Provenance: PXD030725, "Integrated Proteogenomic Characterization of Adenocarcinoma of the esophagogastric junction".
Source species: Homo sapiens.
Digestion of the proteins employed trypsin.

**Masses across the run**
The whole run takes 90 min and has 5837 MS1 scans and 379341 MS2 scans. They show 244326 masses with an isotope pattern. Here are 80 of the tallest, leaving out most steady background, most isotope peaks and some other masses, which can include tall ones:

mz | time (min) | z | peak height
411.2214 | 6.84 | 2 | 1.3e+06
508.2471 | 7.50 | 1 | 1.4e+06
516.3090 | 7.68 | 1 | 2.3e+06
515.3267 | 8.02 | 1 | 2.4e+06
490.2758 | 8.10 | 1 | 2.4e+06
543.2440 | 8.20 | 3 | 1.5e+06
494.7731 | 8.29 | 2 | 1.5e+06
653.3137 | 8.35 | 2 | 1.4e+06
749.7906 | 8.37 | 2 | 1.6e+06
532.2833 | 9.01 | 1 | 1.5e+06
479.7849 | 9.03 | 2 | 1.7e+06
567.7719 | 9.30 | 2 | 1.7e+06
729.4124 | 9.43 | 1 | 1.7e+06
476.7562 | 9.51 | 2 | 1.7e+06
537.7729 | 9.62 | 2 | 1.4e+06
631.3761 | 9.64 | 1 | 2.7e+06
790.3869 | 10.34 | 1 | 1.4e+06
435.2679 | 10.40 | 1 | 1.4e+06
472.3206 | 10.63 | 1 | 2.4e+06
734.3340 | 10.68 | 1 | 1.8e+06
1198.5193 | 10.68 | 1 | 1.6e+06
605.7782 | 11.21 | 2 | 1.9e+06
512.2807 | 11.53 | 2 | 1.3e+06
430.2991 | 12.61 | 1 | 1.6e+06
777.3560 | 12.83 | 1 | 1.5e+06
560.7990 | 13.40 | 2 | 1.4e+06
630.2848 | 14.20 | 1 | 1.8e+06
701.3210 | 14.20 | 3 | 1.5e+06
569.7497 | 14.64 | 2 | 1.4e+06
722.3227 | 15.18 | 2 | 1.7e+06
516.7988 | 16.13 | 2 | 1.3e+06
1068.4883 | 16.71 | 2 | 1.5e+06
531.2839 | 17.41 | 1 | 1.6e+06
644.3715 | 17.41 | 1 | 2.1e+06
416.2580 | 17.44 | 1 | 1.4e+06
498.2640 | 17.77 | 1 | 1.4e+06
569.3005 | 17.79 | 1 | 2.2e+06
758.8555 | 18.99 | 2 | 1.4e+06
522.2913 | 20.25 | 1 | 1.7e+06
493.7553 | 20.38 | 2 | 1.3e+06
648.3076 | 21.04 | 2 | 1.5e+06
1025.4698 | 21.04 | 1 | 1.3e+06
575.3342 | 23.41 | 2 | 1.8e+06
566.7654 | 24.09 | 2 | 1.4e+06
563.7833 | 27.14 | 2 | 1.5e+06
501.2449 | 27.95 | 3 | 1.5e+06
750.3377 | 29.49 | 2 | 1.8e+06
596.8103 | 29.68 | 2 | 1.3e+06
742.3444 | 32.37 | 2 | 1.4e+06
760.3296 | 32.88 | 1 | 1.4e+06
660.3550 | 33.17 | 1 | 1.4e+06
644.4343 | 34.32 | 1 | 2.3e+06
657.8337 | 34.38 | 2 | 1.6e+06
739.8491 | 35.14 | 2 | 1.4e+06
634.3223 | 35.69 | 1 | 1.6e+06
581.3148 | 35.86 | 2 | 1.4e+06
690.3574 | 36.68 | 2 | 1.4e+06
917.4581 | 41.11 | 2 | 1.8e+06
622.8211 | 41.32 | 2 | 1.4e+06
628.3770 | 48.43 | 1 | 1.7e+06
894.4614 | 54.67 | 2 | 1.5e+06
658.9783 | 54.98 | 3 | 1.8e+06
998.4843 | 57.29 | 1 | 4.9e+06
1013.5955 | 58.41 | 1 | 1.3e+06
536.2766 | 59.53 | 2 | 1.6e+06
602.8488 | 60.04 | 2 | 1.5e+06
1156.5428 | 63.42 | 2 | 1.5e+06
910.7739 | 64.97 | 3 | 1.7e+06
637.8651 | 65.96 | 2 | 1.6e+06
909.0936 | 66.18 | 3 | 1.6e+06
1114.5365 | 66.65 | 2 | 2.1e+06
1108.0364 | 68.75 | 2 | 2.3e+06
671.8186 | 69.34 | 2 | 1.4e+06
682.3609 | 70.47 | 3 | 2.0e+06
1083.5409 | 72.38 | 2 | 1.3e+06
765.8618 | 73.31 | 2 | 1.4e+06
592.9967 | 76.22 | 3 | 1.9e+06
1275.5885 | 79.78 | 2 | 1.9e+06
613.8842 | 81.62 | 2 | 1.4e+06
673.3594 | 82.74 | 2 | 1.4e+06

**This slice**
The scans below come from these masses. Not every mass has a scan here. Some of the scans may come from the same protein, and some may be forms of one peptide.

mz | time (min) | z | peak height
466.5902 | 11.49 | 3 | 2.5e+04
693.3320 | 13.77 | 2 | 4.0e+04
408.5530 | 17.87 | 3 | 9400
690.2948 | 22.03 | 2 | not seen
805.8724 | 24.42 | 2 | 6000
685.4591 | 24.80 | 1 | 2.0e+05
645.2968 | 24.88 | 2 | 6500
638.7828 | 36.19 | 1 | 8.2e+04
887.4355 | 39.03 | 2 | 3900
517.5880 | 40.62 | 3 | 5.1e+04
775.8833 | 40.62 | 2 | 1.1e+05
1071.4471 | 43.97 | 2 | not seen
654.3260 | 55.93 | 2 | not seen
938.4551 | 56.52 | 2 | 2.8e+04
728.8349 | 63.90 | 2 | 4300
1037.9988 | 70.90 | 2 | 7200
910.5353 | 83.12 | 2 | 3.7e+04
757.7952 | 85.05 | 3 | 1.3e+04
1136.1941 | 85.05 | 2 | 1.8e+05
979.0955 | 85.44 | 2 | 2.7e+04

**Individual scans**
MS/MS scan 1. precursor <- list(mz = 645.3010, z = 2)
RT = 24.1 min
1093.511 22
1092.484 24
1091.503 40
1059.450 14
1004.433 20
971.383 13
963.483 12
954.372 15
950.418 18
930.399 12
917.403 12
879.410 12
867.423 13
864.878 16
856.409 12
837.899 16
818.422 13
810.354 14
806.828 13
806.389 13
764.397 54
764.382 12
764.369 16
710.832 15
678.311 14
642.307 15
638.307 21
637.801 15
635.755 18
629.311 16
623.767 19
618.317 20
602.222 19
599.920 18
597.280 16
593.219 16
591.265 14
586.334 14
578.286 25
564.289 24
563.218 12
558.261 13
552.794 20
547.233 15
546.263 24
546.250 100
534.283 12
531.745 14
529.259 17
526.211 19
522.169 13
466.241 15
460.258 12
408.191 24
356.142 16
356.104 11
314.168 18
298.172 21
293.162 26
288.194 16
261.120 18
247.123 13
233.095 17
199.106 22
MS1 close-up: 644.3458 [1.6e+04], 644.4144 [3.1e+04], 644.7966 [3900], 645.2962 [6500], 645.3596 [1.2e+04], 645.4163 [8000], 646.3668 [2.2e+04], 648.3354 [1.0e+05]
Peak labels: 764.397 = y6+; 879.410 = y7+ +D; 1091.503 = y9+ +PD; 546.250 = y9++; 199.106 = b2+ +PT; 526.211 = b5+ +PDD
Peptide call: PTPDDPYEVTR
Assignment confidence: 40%
Close rivals: other, probability 60%
From: N-acyl-aromatic-L-amino acid amidohydrolase (carboxylate-forming) (ACY3, Q96HD9), if the peptide is right

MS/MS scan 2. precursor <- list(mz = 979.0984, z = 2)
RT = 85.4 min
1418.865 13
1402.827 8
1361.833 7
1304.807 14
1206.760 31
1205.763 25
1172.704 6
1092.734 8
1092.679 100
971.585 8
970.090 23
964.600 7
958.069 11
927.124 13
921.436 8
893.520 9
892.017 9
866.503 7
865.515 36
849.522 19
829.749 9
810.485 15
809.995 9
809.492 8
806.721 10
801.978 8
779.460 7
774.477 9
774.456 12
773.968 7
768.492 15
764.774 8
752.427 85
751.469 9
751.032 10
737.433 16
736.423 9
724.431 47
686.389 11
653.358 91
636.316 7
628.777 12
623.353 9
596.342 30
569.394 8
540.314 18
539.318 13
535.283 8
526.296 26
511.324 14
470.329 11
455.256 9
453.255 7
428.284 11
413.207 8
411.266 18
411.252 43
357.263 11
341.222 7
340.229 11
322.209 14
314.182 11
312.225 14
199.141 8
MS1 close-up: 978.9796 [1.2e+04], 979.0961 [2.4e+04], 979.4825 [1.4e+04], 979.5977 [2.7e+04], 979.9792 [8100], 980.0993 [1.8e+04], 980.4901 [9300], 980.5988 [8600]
Peak labels: 470.329 = y4+; 569.394 = y5+ +V; 768.492 = y7+ +QA; 1092.679 = y10+ +PNI; 1205.763 = y11+ +L; 1304.807 = y12+ +V; 1361.833 = y13+ +G; 1418.865 = y14+ +G; 773.968 = y15++ +Q; 809.492 = y16++ +A; 340.229 = b3+ +(+26)-VTI; 411.266 = b4+ +A; 539.318 = b5+ +Q; 596.342 = b6+ +G; 653.358 = b7+ +G; 752.427 = b8+ +V; 865.515 = b9+ +L; 751.469 = y7-NH3+; 322.209 = b3-H2O+; 199.141 = a2+; 312.225 = a3+; 511.324 = a5+; 724.431 = a8+; 970.090 = precursor-H2O++; 623.353 = int. PNIQAV; 809.995 = y16++ isotope; 1206.760 = y11+ isotope
Peptide call: (+26)-VTIAQGGVLPNIQAVLLPK
Assignment confidence: 90%
Close rivals: none close
From: Histone H2A type 2-B (H2AC21, Q8IUE6) (or a close relative)

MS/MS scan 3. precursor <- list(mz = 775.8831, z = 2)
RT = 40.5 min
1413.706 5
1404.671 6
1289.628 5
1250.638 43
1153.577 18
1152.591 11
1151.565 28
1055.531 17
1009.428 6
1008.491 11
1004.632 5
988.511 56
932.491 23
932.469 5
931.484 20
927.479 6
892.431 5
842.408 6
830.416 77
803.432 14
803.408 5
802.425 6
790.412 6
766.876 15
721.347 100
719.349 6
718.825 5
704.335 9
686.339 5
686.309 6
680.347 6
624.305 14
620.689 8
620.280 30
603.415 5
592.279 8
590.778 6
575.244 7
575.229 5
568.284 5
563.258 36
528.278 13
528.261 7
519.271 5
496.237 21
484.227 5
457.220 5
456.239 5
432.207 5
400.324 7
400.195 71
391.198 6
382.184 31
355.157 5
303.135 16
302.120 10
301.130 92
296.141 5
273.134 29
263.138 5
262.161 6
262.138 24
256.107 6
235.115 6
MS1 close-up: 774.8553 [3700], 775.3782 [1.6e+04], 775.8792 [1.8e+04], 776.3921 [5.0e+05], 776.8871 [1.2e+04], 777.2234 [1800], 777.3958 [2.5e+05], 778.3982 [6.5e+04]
Peak labels: 262.138 = y2+ +DK; 496.237 = y4+ +SF; 624.305 = y5+ +Q; 721.347 = y6+ +P; 931.484 = y8+ +PL; 988.511 = y9+ +G; 1151.565 = y10+ +Y; 1250.638 = y11+ +V; 1413.706 = y12+ +Y; 301.130 = b2+ +HY; 400.195 = b3+ +V; 563.258 = b4+ +Y; 620.280 = b5+ +G; 830.416 = b7+ +PL; 927.479 = b8+ +P; 1055.531 = b9+ +Q; 528.261 = b9++; 1289.628 = b11+ +SF; 1404.671 = b12+ +D; 391.198 = y3-H2O+; 704.335 = y6-NH3+; 382.184 = b3-H2O+; 519.271 = b9-H2O++; 273.134 = a2+; 802.425 = a7+; 766.876 = precursor-H2O++; 263.138 = int. YV; 575.244 = int. PQSFD; 932.491 = y8+ isotope
Peptide call: HYVYGPLPQSFDK
Assignment confidence: 99%
Close rivals: none close
From: Cytochrome c oxidase subunit 4 isoform 1, mitochondrial (COX4I1, P13073)

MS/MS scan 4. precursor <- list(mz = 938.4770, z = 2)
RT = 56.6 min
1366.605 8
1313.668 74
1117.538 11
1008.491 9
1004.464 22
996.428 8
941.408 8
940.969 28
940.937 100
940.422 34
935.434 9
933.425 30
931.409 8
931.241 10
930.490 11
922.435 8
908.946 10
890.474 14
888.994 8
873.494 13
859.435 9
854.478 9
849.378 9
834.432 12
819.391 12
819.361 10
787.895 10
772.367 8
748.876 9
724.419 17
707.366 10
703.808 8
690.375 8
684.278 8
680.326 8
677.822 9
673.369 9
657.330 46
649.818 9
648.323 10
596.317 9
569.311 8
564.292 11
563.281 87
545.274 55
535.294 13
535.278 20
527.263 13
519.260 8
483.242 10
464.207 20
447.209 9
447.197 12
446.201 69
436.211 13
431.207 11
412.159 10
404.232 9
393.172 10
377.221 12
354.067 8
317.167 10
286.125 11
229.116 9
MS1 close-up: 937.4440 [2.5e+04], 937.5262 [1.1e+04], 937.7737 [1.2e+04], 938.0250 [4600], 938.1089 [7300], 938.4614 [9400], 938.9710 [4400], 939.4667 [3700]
Peak labels: 819.391 = y8+; 933.425 = y9+ +N; 1004.464 = y10+ +A; 1117.538 = y11+ +L; 1313.668 = y13+ +PV; 657.330 = y13++; 859.435 = y17++; 393.172 = b4+; 464.207 = b5+ +A; 563.281 = b6+ +V; 648.323 = y13-H2O++; 446.201 = b5-H2O+; 545.274 = b6-H2O+; 854.478 = b9-H2O+
Peptide call: ASFSAVPVLANPAATSGC(cam)R
Assignment confidence: 90%
Close rivals: none close
From: N-acyl-aromatic-L-amino acid amidohydrolase (carboxylate-forming) (ACY3, Q96HD9)

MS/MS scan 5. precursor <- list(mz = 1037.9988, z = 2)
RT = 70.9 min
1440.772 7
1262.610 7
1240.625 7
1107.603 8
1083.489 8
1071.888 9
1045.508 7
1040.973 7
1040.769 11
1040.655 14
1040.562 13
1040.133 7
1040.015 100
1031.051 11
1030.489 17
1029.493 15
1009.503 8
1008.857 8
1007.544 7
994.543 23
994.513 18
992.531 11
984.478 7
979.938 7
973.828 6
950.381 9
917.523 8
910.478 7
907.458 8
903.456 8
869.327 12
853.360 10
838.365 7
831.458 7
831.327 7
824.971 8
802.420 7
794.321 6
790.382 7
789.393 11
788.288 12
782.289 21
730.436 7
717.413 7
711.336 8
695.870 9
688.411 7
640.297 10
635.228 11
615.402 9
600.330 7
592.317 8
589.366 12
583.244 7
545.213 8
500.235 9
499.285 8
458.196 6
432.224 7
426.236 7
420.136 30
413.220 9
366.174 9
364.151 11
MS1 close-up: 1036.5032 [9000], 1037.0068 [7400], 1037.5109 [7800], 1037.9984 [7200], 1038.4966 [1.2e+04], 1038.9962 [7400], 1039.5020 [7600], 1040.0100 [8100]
Peak labels: 717.413 = y6+; 831.458 = y7+ +N; 994.513 = y8+ +Y; 1107.603 = y9+ +L; 1440.772 = y12+ +FSV; 420.136 = b3+ +C(cam)MQ; 635.228 = b5+ +SQ; 782.289 = b6+ +F; 869.327 = b7+ +S; 950.381 = b8-H2O+; 1029.493 = precursor-NH3++
Peptide call: C(cam)MQSQFSVLYNESLQLK
Assignment confidence: 99%
Close rivals: none close
From: E3 ubiquitin-protein ligase BRE1A (RNF20, Q5VTR2)

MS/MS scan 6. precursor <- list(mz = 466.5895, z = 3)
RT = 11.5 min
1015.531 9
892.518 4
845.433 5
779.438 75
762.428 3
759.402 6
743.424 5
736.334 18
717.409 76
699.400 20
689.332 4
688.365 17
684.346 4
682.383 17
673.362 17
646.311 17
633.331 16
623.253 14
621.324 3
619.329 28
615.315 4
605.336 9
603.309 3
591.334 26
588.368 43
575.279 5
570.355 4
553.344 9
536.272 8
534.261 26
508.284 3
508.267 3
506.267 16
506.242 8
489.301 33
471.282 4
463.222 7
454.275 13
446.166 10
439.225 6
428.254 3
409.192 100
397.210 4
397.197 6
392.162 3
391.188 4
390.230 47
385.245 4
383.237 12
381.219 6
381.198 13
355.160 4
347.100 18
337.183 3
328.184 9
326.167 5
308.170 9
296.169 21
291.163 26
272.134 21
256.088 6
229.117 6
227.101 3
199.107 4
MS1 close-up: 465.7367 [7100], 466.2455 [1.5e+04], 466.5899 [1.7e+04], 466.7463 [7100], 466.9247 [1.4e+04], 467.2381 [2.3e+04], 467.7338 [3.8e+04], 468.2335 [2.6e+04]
Peak labels: 383.237 = y3+ +HVK; 454.275 = y4+ +A; 553.344 = y5+ +V; 682.383 = y6+ +E; 779.438 = y7+ +P; 892.518 = y8+ +L; 621.324 = y11++ +DHP; 272.134 = b2+ +RD; 409.192 = b3+ +H; 506.242 = b4+ +P; 619.329 = b5+ +L; 845.433 = b7+ +PE; 1015.531 = b9+ +VA; 508.267 = b9++; 381.219 = y7-H2O++; 391.188 = b3-H2O+; 392.162 = b3-NH3+; 381.198 = a3+; 591.334 = a5+; 199.107 = int. PE-CO; 227.101 = int. PE; 229.117 = int. EV; 308.170 = int. VAH; 534.261 = int. PEVAH; 633.331 = int. PEVAHV
Peptide call: RDHPLPEVAHVK
Assignment confidence: 99%
Close rivals: none close
From: Cytochrome c oxidase subunit 4 isoform 1, mitochondrial (COX4I1, P13073)

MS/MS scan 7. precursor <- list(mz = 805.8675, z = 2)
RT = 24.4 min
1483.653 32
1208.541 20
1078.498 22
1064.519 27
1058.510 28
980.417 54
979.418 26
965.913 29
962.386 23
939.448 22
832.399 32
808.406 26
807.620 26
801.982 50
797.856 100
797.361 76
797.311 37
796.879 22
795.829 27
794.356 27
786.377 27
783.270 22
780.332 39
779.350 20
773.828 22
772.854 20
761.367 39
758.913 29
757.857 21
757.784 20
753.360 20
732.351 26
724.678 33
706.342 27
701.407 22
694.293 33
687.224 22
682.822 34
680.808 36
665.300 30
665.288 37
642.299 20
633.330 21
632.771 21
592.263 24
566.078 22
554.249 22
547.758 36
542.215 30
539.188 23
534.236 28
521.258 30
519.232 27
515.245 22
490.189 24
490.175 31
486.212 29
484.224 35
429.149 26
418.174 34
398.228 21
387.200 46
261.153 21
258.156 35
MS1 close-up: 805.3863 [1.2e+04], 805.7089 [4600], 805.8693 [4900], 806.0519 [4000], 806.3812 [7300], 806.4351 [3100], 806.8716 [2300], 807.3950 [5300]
Peak labels: 261.153 = y2+ +NK; 519.232 = y4+ +EE; 761.367 = y6+ +EL; 832.399 = y7+ +A; 665.300 = b5+; 779.350 = b6+ +N; 979.418 = b8+ +AE; 258.156 = b2-H2O+; 387.200 = b3-H2O+; 962.386 = b8-NH3+; 796.879 = precursor-H2O++; 797.361 = precursor-NH3++; 797.856 = precursor-NH3++ isotope
Peptide call: KFEEMNAELEENK
Assignment confidence: 99%
Close rivals: none close
From: E3 ubiquitin-protein ligase BRE1A (RNF20, Q5VTR2)

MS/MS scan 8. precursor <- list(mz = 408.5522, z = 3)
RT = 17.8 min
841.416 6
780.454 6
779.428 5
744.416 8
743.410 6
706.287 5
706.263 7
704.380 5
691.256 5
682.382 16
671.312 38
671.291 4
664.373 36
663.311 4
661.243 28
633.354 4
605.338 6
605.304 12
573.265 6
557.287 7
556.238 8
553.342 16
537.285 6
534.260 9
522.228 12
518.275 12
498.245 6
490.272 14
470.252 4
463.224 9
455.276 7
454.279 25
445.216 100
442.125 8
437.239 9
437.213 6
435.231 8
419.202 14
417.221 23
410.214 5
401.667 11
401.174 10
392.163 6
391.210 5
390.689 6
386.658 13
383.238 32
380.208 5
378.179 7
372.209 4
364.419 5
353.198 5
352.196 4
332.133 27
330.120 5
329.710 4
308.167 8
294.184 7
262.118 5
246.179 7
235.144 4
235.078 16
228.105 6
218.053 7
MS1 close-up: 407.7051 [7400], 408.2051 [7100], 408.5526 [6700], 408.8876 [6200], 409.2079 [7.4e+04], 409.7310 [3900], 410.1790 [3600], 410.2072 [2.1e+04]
Against scan 6, the neutral mass is about 174.11 Da lighter. Recurring here: scan 6's y3+, y4+, y5+, y6+ and y7+. Moved by the same mass: scan 6's b3+ to 235.078 (b2+ here), b4+ to 332.133 (b3+ here), b5+ to 445.216 (b4+ here), b7+ to 671.312 (b6+ here), b9+ to 841.416 (b8+ here).
Peak labels: 246.179 = y2+ +VK; 383.238 = y3+ +H; 454.279 = y4+ +A; 553.342 = y5+ +V; 682.382 = y6+ +E; 779.428 = y7+ +P; 235.078 = b2+ +D(-h2o)H; 332.133 = b3+ +P; 445.216 = b4+ +L; 671.312 = b6+ +PE; 841.416 = b8+ +VA; 437.239 = y4-NH3+; 664.373 = y6-H2O+; 417.221 = a4+; 308.167 = int. VAH; 437.213 = int. EVAH; 534.260 = int. PEVAH
Peptide call: D(-h2o)HPLPEVAHVK
Assignment confidence: 90%
Close rivals: none close
From: Cytochrome c oxidase subunit 4 isoform 1, mitochondrial (COX4I1, P13073)

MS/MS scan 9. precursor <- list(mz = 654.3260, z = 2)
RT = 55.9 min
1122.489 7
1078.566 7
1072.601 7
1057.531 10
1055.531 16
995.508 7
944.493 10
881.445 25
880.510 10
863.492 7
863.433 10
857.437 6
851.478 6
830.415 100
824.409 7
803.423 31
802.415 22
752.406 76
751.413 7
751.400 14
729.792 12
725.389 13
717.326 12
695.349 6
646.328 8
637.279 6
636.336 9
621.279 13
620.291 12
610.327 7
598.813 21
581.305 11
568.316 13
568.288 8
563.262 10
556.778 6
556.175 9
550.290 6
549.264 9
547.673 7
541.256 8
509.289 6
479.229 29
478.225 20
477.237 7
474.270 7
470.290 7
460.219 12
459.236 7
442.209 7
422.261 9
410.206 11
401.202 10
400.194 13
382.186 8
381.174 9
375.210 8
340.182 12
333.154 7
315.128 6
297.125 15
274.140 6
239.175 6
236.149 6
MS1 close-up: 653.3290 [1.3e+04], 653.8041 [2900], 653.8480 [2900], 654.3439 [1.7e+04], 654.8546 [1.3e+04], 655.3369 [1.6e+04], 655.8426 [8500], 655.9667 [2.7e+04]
Relative to scan 3, the neutral mass is about 243.11 Da lighter. The peaks in common include that scan's b3+, b4+, b5+, b7+ and b9+. Shifted by that mass: that scan's y6+ to 478.225 (y4+ here).
Peak labels: 381.174 = y3+ +QSF; 478.225 = y4+ +P; 400.194 = b3+ +HYV; 563.262 = b4+ +Y; 620.291 = b5+ +G; 717.326 = b6+ +P; 830.415 = b7+ +L; 1055.531 = b9+ +PQ; 460.219 = y4-H2O+; 382.186 = b3-H2O+; 802.415 = a7+
Peptide call: HYVYGPLPQSF
Assignment confidence: 99%
Close rivals: none close
From: Cytochrome c oxidase subunit 4 isoform 1, mitochondrial (COX4I1, P13073)

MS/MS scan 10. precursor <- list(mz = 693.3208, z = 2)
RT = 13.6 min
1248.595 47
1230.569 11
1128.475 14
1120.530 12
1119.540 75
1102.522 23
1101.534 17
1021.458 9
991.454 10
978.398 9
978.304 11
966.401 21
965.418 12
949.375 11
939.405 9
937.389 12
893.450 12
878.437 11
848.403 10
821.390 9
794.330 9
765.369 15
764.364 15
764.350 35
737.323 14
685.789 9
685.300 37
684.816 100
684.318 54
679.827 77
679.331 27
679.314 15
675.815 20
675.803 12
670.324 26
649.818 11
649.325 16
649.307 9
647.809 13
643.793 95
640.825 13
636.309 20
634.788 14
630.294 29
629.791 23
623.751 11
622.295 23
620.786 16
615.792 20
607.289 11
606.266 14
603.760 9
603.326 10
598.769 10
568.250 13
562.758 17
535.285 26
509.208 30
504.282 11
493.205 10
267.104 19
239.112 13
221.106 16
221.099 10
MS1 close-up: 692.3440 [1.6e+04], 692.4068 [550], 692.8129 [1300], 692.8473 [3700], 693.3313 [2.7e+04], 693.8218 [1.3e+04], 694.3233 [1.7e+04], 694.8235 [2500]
Peak labels: 649.325 = y6+; 1248.595 = y11+; 737.323 = b6+; 794.330 = b7+ +G; 1230.569 = y11-H2O+; 615.792 = y11-H2O++; 684.318 = precursor-H2O++; 684.816 = precursor-NH3++
Peptide call: HMIMHSGNPAYK
Assignment confidence: 45%
Close rivals: other, probability 55%
From: Zinc finger protein 669 (ZNF669, Q96BR6), if the peptide is right

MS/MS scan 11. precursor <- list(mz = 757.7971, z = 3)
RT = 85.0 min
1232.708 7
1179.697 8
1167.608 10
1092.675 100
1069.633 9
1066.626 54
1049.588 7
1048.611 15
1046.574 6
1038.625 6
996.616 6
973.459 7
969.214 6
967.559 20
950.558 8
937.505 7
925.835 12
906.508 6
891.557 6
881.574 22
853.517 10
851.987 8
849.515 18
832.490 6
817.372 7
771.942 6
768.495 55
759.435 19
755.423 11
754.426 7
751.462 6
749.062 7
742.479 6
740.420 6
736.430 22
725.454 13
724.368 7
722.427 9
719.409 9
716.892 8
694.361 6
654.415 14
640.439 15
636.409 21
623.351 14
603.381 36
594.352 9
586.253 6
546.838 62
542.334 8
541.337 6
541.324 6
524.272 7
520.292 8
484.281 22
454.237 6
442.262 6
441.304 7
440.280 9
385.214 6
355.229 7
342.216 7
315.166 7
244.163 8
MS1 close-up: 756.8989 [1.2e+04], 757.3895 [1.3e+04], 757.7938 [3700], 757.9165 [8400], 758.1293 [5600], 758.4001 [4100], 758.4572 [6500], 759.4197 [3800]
Relative to scan 2, this peptide measures about 314.19 Da heavier. The peaks in common include that scan's y7+ and y10+. Moved by the same mass: scan 2's b3+ to 654.415 (b7+ here), b4+ to 725.454 (b8+ here), b5+ to 853.517 (b9+ here), b7+ to 967.559 (b11+ here), b8+ to 1066.626 (b12+ here).
Peak labels: 244.163 = y2+ +PK; 640.439 = y6+; 768.495 = y7+ +Q; 881.574 = y8+ +I; 1092.675 = y10+ +PN; 546.838 = y10++; 603.381 = y11++ +L; 440.280 = b5+; 541.337 = b6+ +T; 654.415 = b7+ +I; 725.454 = b8+ +A; 853.517 = b9+ +Q; 967.559 = b11+ +GG; 1066.626 = b12+ +V; 1179.697 = b13+ +L; 751.462 = y7-NH3+; 636.409 = b7-H2O+; 1048.611 = b12-H2O+; 1049.588 = b12-NH3+; 1038.625 = a12+; 315.166 = int. GGVT; 623.351 = int. PNIQAV
Peptide call: LLGGVTIAQGGVLPNIQAVLLPK
Assignment confidence: 99%
Close rivals: none close
From: Histone H2A type 2-B (H2AC21, Q8IUE6) (or a close relative)

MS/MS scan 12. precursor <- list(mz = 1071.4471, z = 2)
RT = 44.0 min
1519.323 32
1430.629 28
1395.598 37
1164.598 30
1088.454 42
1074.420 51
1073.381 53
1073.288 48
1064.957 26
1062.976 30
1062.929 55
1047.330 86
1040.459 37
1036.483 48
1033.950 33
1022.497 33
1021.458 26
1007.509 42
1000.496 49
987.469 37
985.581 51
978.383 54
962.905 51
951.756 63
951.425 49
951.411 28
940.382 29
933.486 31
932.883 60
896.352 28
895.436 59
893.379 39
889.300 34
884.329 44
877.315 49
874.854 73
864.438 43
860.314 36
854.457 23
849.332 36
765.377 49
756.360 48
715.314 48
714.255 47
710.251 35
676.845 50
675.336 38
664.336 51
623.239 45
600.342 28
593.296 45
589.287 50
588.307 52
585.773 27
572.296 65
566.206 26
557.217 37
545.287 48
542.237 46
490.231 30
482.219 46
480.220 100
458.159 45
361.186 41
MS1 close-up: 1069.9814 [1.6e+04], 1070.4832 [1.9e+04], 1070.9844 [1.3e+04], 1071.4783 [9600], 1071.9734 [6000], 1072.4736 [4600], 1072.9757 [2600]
Peak labels: 480.220 = y4+; 593.296 = y5+ +L; 664.336 = y6+ +A; 765.377 = y7+ +T; 1022.497 = y9+ +QE; 932.883 = y15++; 714.255 = b6+; 877.315 = b7+ +Y; 600.342 = y6-CH4SO+; 1033.950 = y17-H2O++; 1062.929 = precursor-NH3++
Peptide call: GYGFC(cam)EYQDQETALSAM(ox)R
Assignment confidence: 90%
Close rivals: none close
From: Cleavage stimulation factor subunit 2 (CSTF2, P33240) (or a close relative)

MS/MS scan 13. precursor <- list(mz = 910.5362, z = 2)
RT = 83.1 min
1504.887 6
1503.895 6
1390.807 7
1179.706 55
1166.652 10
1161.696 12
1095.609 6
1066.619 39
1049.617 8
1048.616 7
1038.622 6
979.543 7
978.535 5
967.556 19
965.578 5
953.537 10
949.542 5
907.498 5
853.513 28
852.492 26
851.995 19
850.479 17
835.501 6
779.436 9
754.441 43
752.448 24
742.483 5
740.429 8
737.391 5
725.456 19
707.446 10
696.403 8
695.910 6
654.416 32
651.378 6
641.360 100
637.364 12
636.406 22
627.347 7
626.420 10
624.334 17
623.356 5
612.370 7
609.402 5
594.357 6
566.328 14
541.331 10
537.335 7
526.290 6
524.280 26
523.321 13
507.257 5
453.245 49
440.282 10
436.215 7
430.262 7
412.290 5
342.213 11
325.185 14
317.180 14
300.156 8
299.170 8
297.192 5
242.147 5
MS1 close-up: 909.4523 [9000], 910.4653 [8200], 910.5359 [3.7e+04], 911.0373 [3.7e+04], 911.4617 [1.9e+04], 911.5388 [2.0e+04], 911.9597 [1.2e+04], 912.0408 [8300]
Relative to scan 11, the neutral mass is about 451.31 Da lighter. The peaks in common include that scan's b5+, b6+, b7+, b8+, b9+, b11+, b12+ and b13+. Moved by the same mass: scan 11's y7+ to 317.180 (y3+ here), y8+ to 430.262 (y4+ here), y10+ to 641.360 (y6+ here).
Peak labels: 317.180 = y3+ +QAV; 430.262 = y4+ +I; 641.360 = y6+ +PN; 754.441 = y7+ +L; 1095.609 = y11+; 1166.652 = y12+ +A; 440.282 = b5+; 541.331 = b6+ +T; 654.416 = b7+ +I; 725.456 = b8+ +A; 853.513 = b9+ +Q; 967.556 = b11+ +GG; 1066.619 = b12+ +V; 1179.706 = b13+ +L; 1390.807 = b15+ +PN; 1503.895 = b16+ +I; 299.170 = y3-H2O+; 300.156 = y3-NH3+; 624.334 = y6-NH3+; 523.321 = b6-H2O+; 636.406 = b7-H2O+; 707.446 = b8-H2O+; 835.501 = b9-H2O+; 949.542 = b11-H2O+; 1048.616 = b12-H2O+; 1161.696 = b13-H2O+; 412.290 = a5+; 626.420 = a7+; 1038.622 = a12+; 242.147 = int. IQ; 325.185 = int. LPN; 453.245 = int. PNIQ; 524.280 = int. PNIQA; 1049.617 = b12-H2O+ isotope; 1504.887 = b16+ isotope
Peptide call: LLGGVTIAQGGVLPNIQAV
Assignment confidence: 99%
Close rivals: none close
From: Histone H2A type 2-B (H2AC21, Q8IUE6) (or a close relative)

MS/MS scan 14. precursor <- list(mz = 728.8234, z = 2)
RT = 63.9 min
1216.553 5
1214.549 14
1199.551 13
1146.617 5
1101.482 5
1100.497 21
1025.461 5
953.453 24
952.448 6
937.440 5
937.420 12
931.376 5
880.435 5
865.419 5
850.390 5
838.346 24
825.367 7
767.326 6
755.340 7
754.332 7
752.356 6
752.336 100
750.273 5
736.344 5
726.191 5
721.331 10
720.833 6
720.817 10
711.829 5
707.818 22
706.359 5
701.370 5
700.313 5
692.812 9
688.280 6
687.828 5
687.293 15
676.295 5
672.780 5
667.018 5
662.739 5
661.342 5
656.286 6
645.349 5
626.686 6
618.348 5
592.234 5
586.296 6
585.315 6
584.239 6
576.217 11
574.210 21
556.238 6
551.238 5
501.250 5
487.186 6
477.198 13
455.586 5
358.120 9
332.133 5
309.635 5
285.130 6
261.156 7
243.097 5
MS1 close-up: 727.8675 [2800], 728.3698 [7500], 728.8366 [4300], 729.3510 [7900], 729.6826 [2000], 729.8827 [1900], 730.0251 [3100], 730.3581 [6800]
Peak labels: 584.239 = y4+; 752.336 = y6+ +PA; 865.419 = y7+ +L; 952.448 = y8+ +S; 1214.549 = y10+ +DF; 243.097 = b2+ +(+26)-SE; 358.120 = b3+ +D; 592.234 = b5+ +FS; 487.186 = b4-H2O+; 574.210 = b5-H2O+; 687.293 = b6-H2O+
Peptide call: (+26)-SEDFSLPAYMDR
Assignment confidence: 60%
Close rivals: other, probability 40%
From: Cytochrome c oxidase subunit 4 isoform 1, mitochondrial (COX4I1, P13073), if the peptide is right

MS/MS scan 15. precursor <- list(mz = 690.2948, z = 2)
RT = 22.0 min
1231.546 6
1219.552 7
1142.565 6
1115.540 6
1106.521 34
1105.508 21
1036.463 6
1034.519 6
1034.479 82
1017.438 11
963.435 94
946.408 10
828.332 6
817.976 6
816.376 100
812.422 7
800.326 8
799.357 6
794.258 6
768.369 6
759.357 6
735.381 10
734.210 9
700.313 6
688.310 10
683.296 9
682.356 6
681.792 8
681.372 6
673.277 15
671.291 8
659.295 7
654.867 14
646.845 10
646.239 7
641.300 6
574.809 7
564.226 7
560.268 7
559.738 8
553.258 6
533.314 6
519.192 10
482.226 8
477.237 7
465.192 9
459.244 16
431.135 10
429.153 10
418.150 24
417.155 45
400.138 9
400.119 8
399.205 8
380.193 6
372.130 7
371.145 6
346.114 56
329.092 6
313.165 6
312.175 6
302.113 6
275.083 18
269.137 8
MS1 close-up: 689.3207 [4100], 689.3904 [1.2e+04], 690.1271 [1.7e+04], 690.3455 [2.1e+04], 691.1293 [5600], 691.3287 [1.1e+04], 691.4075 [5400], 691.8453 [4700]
Peak labels: 312.175 = y2+ +HR; 459.244 = y3+ +F; 688.310 = y5+ +ND; 759.357 = y6+ +A; 816.376 = y7+ +G; 963.435 = y8+ +F; 482.226 = y8++; 1034.479 = y9+ +A; 1105.508 = y10+ +A; 553.258 = y10++; 1219.552 = y11+ +N; 275.083 = b2+ +C(cam)N; 346.114 = b3+ +A; 417.155 = b4+ +A; 564.226 = b5+ +F; 671.291 = y5-NH3+; 799.357 = y7-NH3+; 946.408 = y8-NH3+; 1017.438 = y9-NH3+; 329.092 = b3-NH3+; 681.792 = precursor-NH3++
Peptide call: C(cam)NAAFGANDFHR
Assignment confidence: 99%
Close rivals: none close
From: E3 ubiquitin-protein ligase BRE1A (RNF20, Q5VTR2)

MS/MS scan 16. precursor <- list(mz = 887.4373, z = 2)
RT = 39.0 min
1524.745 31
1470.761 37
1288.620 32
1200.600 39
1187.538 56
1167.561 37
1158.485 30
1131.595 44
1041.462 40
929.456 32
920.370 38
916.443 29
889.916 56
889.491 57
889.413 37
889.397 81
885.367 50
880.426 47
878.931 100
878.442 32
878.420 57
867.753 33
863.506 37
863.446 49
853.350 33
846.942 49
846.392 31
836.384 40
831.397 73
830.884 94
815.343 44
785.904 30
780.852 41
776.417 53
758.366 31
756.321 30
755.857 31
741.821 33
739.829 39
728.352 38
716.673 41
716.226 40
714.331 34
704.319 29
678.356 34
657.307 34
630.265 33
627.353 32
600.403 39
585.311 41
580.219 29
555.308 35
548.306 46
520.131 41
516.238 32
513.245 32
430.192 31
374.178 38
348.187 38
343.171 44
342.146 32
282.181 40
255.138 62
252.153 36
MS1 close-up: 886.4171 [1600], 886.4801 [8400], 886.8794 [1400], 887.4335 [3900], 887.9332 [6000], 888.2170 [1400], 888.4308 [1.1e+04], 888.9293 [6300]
Peak labels: 548.306 = y5+; 776.417 = y7+ +VE; 889.491 = y8+ +I; 830.884 = y14++; 513.245 = b4+; 756.321 = b6+ +QD; 885.367 = b7+ +E; 714.331 = b12++; 878.442 = precursor-H2O++; 878.931 = precursor-NH3++
Peptide call: LHDFQDEIVENSVTK
Assignment confidence: 99%
Close rivals: none close
From: E3 ubiquitin-protein ligase BRE1A (RNF20, Q5VTR2)

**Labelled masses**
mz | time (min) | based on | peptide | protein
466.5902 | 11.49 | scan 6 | RDHPLPEVAHVK | COX4I1
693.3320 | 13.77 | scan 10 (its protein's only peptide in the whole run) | HMIMHSGNPAYK (only a guess) | ZNF669, if the peptide is right (rests on one peptide)
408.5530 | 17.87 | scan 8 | D(-h2o)HPLPEVAHVK | COX4I1
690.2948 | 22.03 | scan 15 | C(cam)NAAFGANDFHR | RNF20
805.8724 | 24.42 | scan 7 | KFEEMNAELEENK | RNF20
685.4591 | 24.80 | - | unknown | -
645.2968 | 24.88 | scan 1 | PTPDDPYEVTR (only a guess) | ACY3, if the peptide is right
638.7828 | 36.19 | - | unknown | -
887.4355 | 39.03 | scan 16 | LHDFQDEIVENSVTK | RNF20
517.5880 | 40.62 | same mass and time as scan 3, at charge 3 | HYVYGPLPQSFDK | COX4I1
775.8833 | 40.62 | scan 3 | HYVYGPLPQSFDK | COX4I1
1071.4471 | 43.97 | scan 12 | GYGFC(cam)EYQDQETALSAM(ox)R | CSTF2 (or a close relative)
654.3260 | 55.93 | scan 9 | HYVYGPLPQSF | COX4I1
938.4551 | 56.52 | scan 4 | ASFSAVPVLANPAATSGC(cam)R | ACY3
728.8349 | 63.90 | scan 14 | (+26)-SEDFSLPAYMDR (uncertain) | COX4I1, if the peptide is right
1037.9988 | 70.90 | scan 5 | C(cam)MQSQFSVLYNESLQLK | RNF20
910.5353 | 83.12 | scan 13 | LLGGVTIAQGGVLPNIQAV | H2AC21 (or a close relative)
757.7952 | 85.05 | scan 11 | LLGGVTIAQGGVLPNIQAVLLPK | H2AC21 (or a close relative)
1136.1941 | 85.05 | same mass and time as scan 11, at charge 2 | LLGGVTIAQGGVLPNIQAVLLPK | H2AC21 (or a close relative)
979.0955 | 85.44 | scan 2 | (+26)-VTIAQGGVLPNIQAVLLPK | H2AC21 (or a close relative)

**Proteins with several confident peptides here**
- Scans 2, 11 and 13: 3 peptides of Histone H2A type 2-B (H2AC21, Q8IUE6). These scans cover residues 97-119 of its 130 residues. Each could also come from a close relative.
- Scans 3, 6, 8 and 9: 4 peptides of Cytochrome c oxidase subunit 4 isoform 1, mitochondrial (COX4I1, P13073). These scans cover residues 42-53 and 123-135 of its 169 residues. Scan 14 may belong here too.
- Scans 5, 7, 15 and 16: 4 peptides of E3 ubiquitin-protein ligase BRE1A (RNF20, Q5VTR2). These scans cover residues 324-336, 383-399, 858-872 and 960-971 of its 975 residues.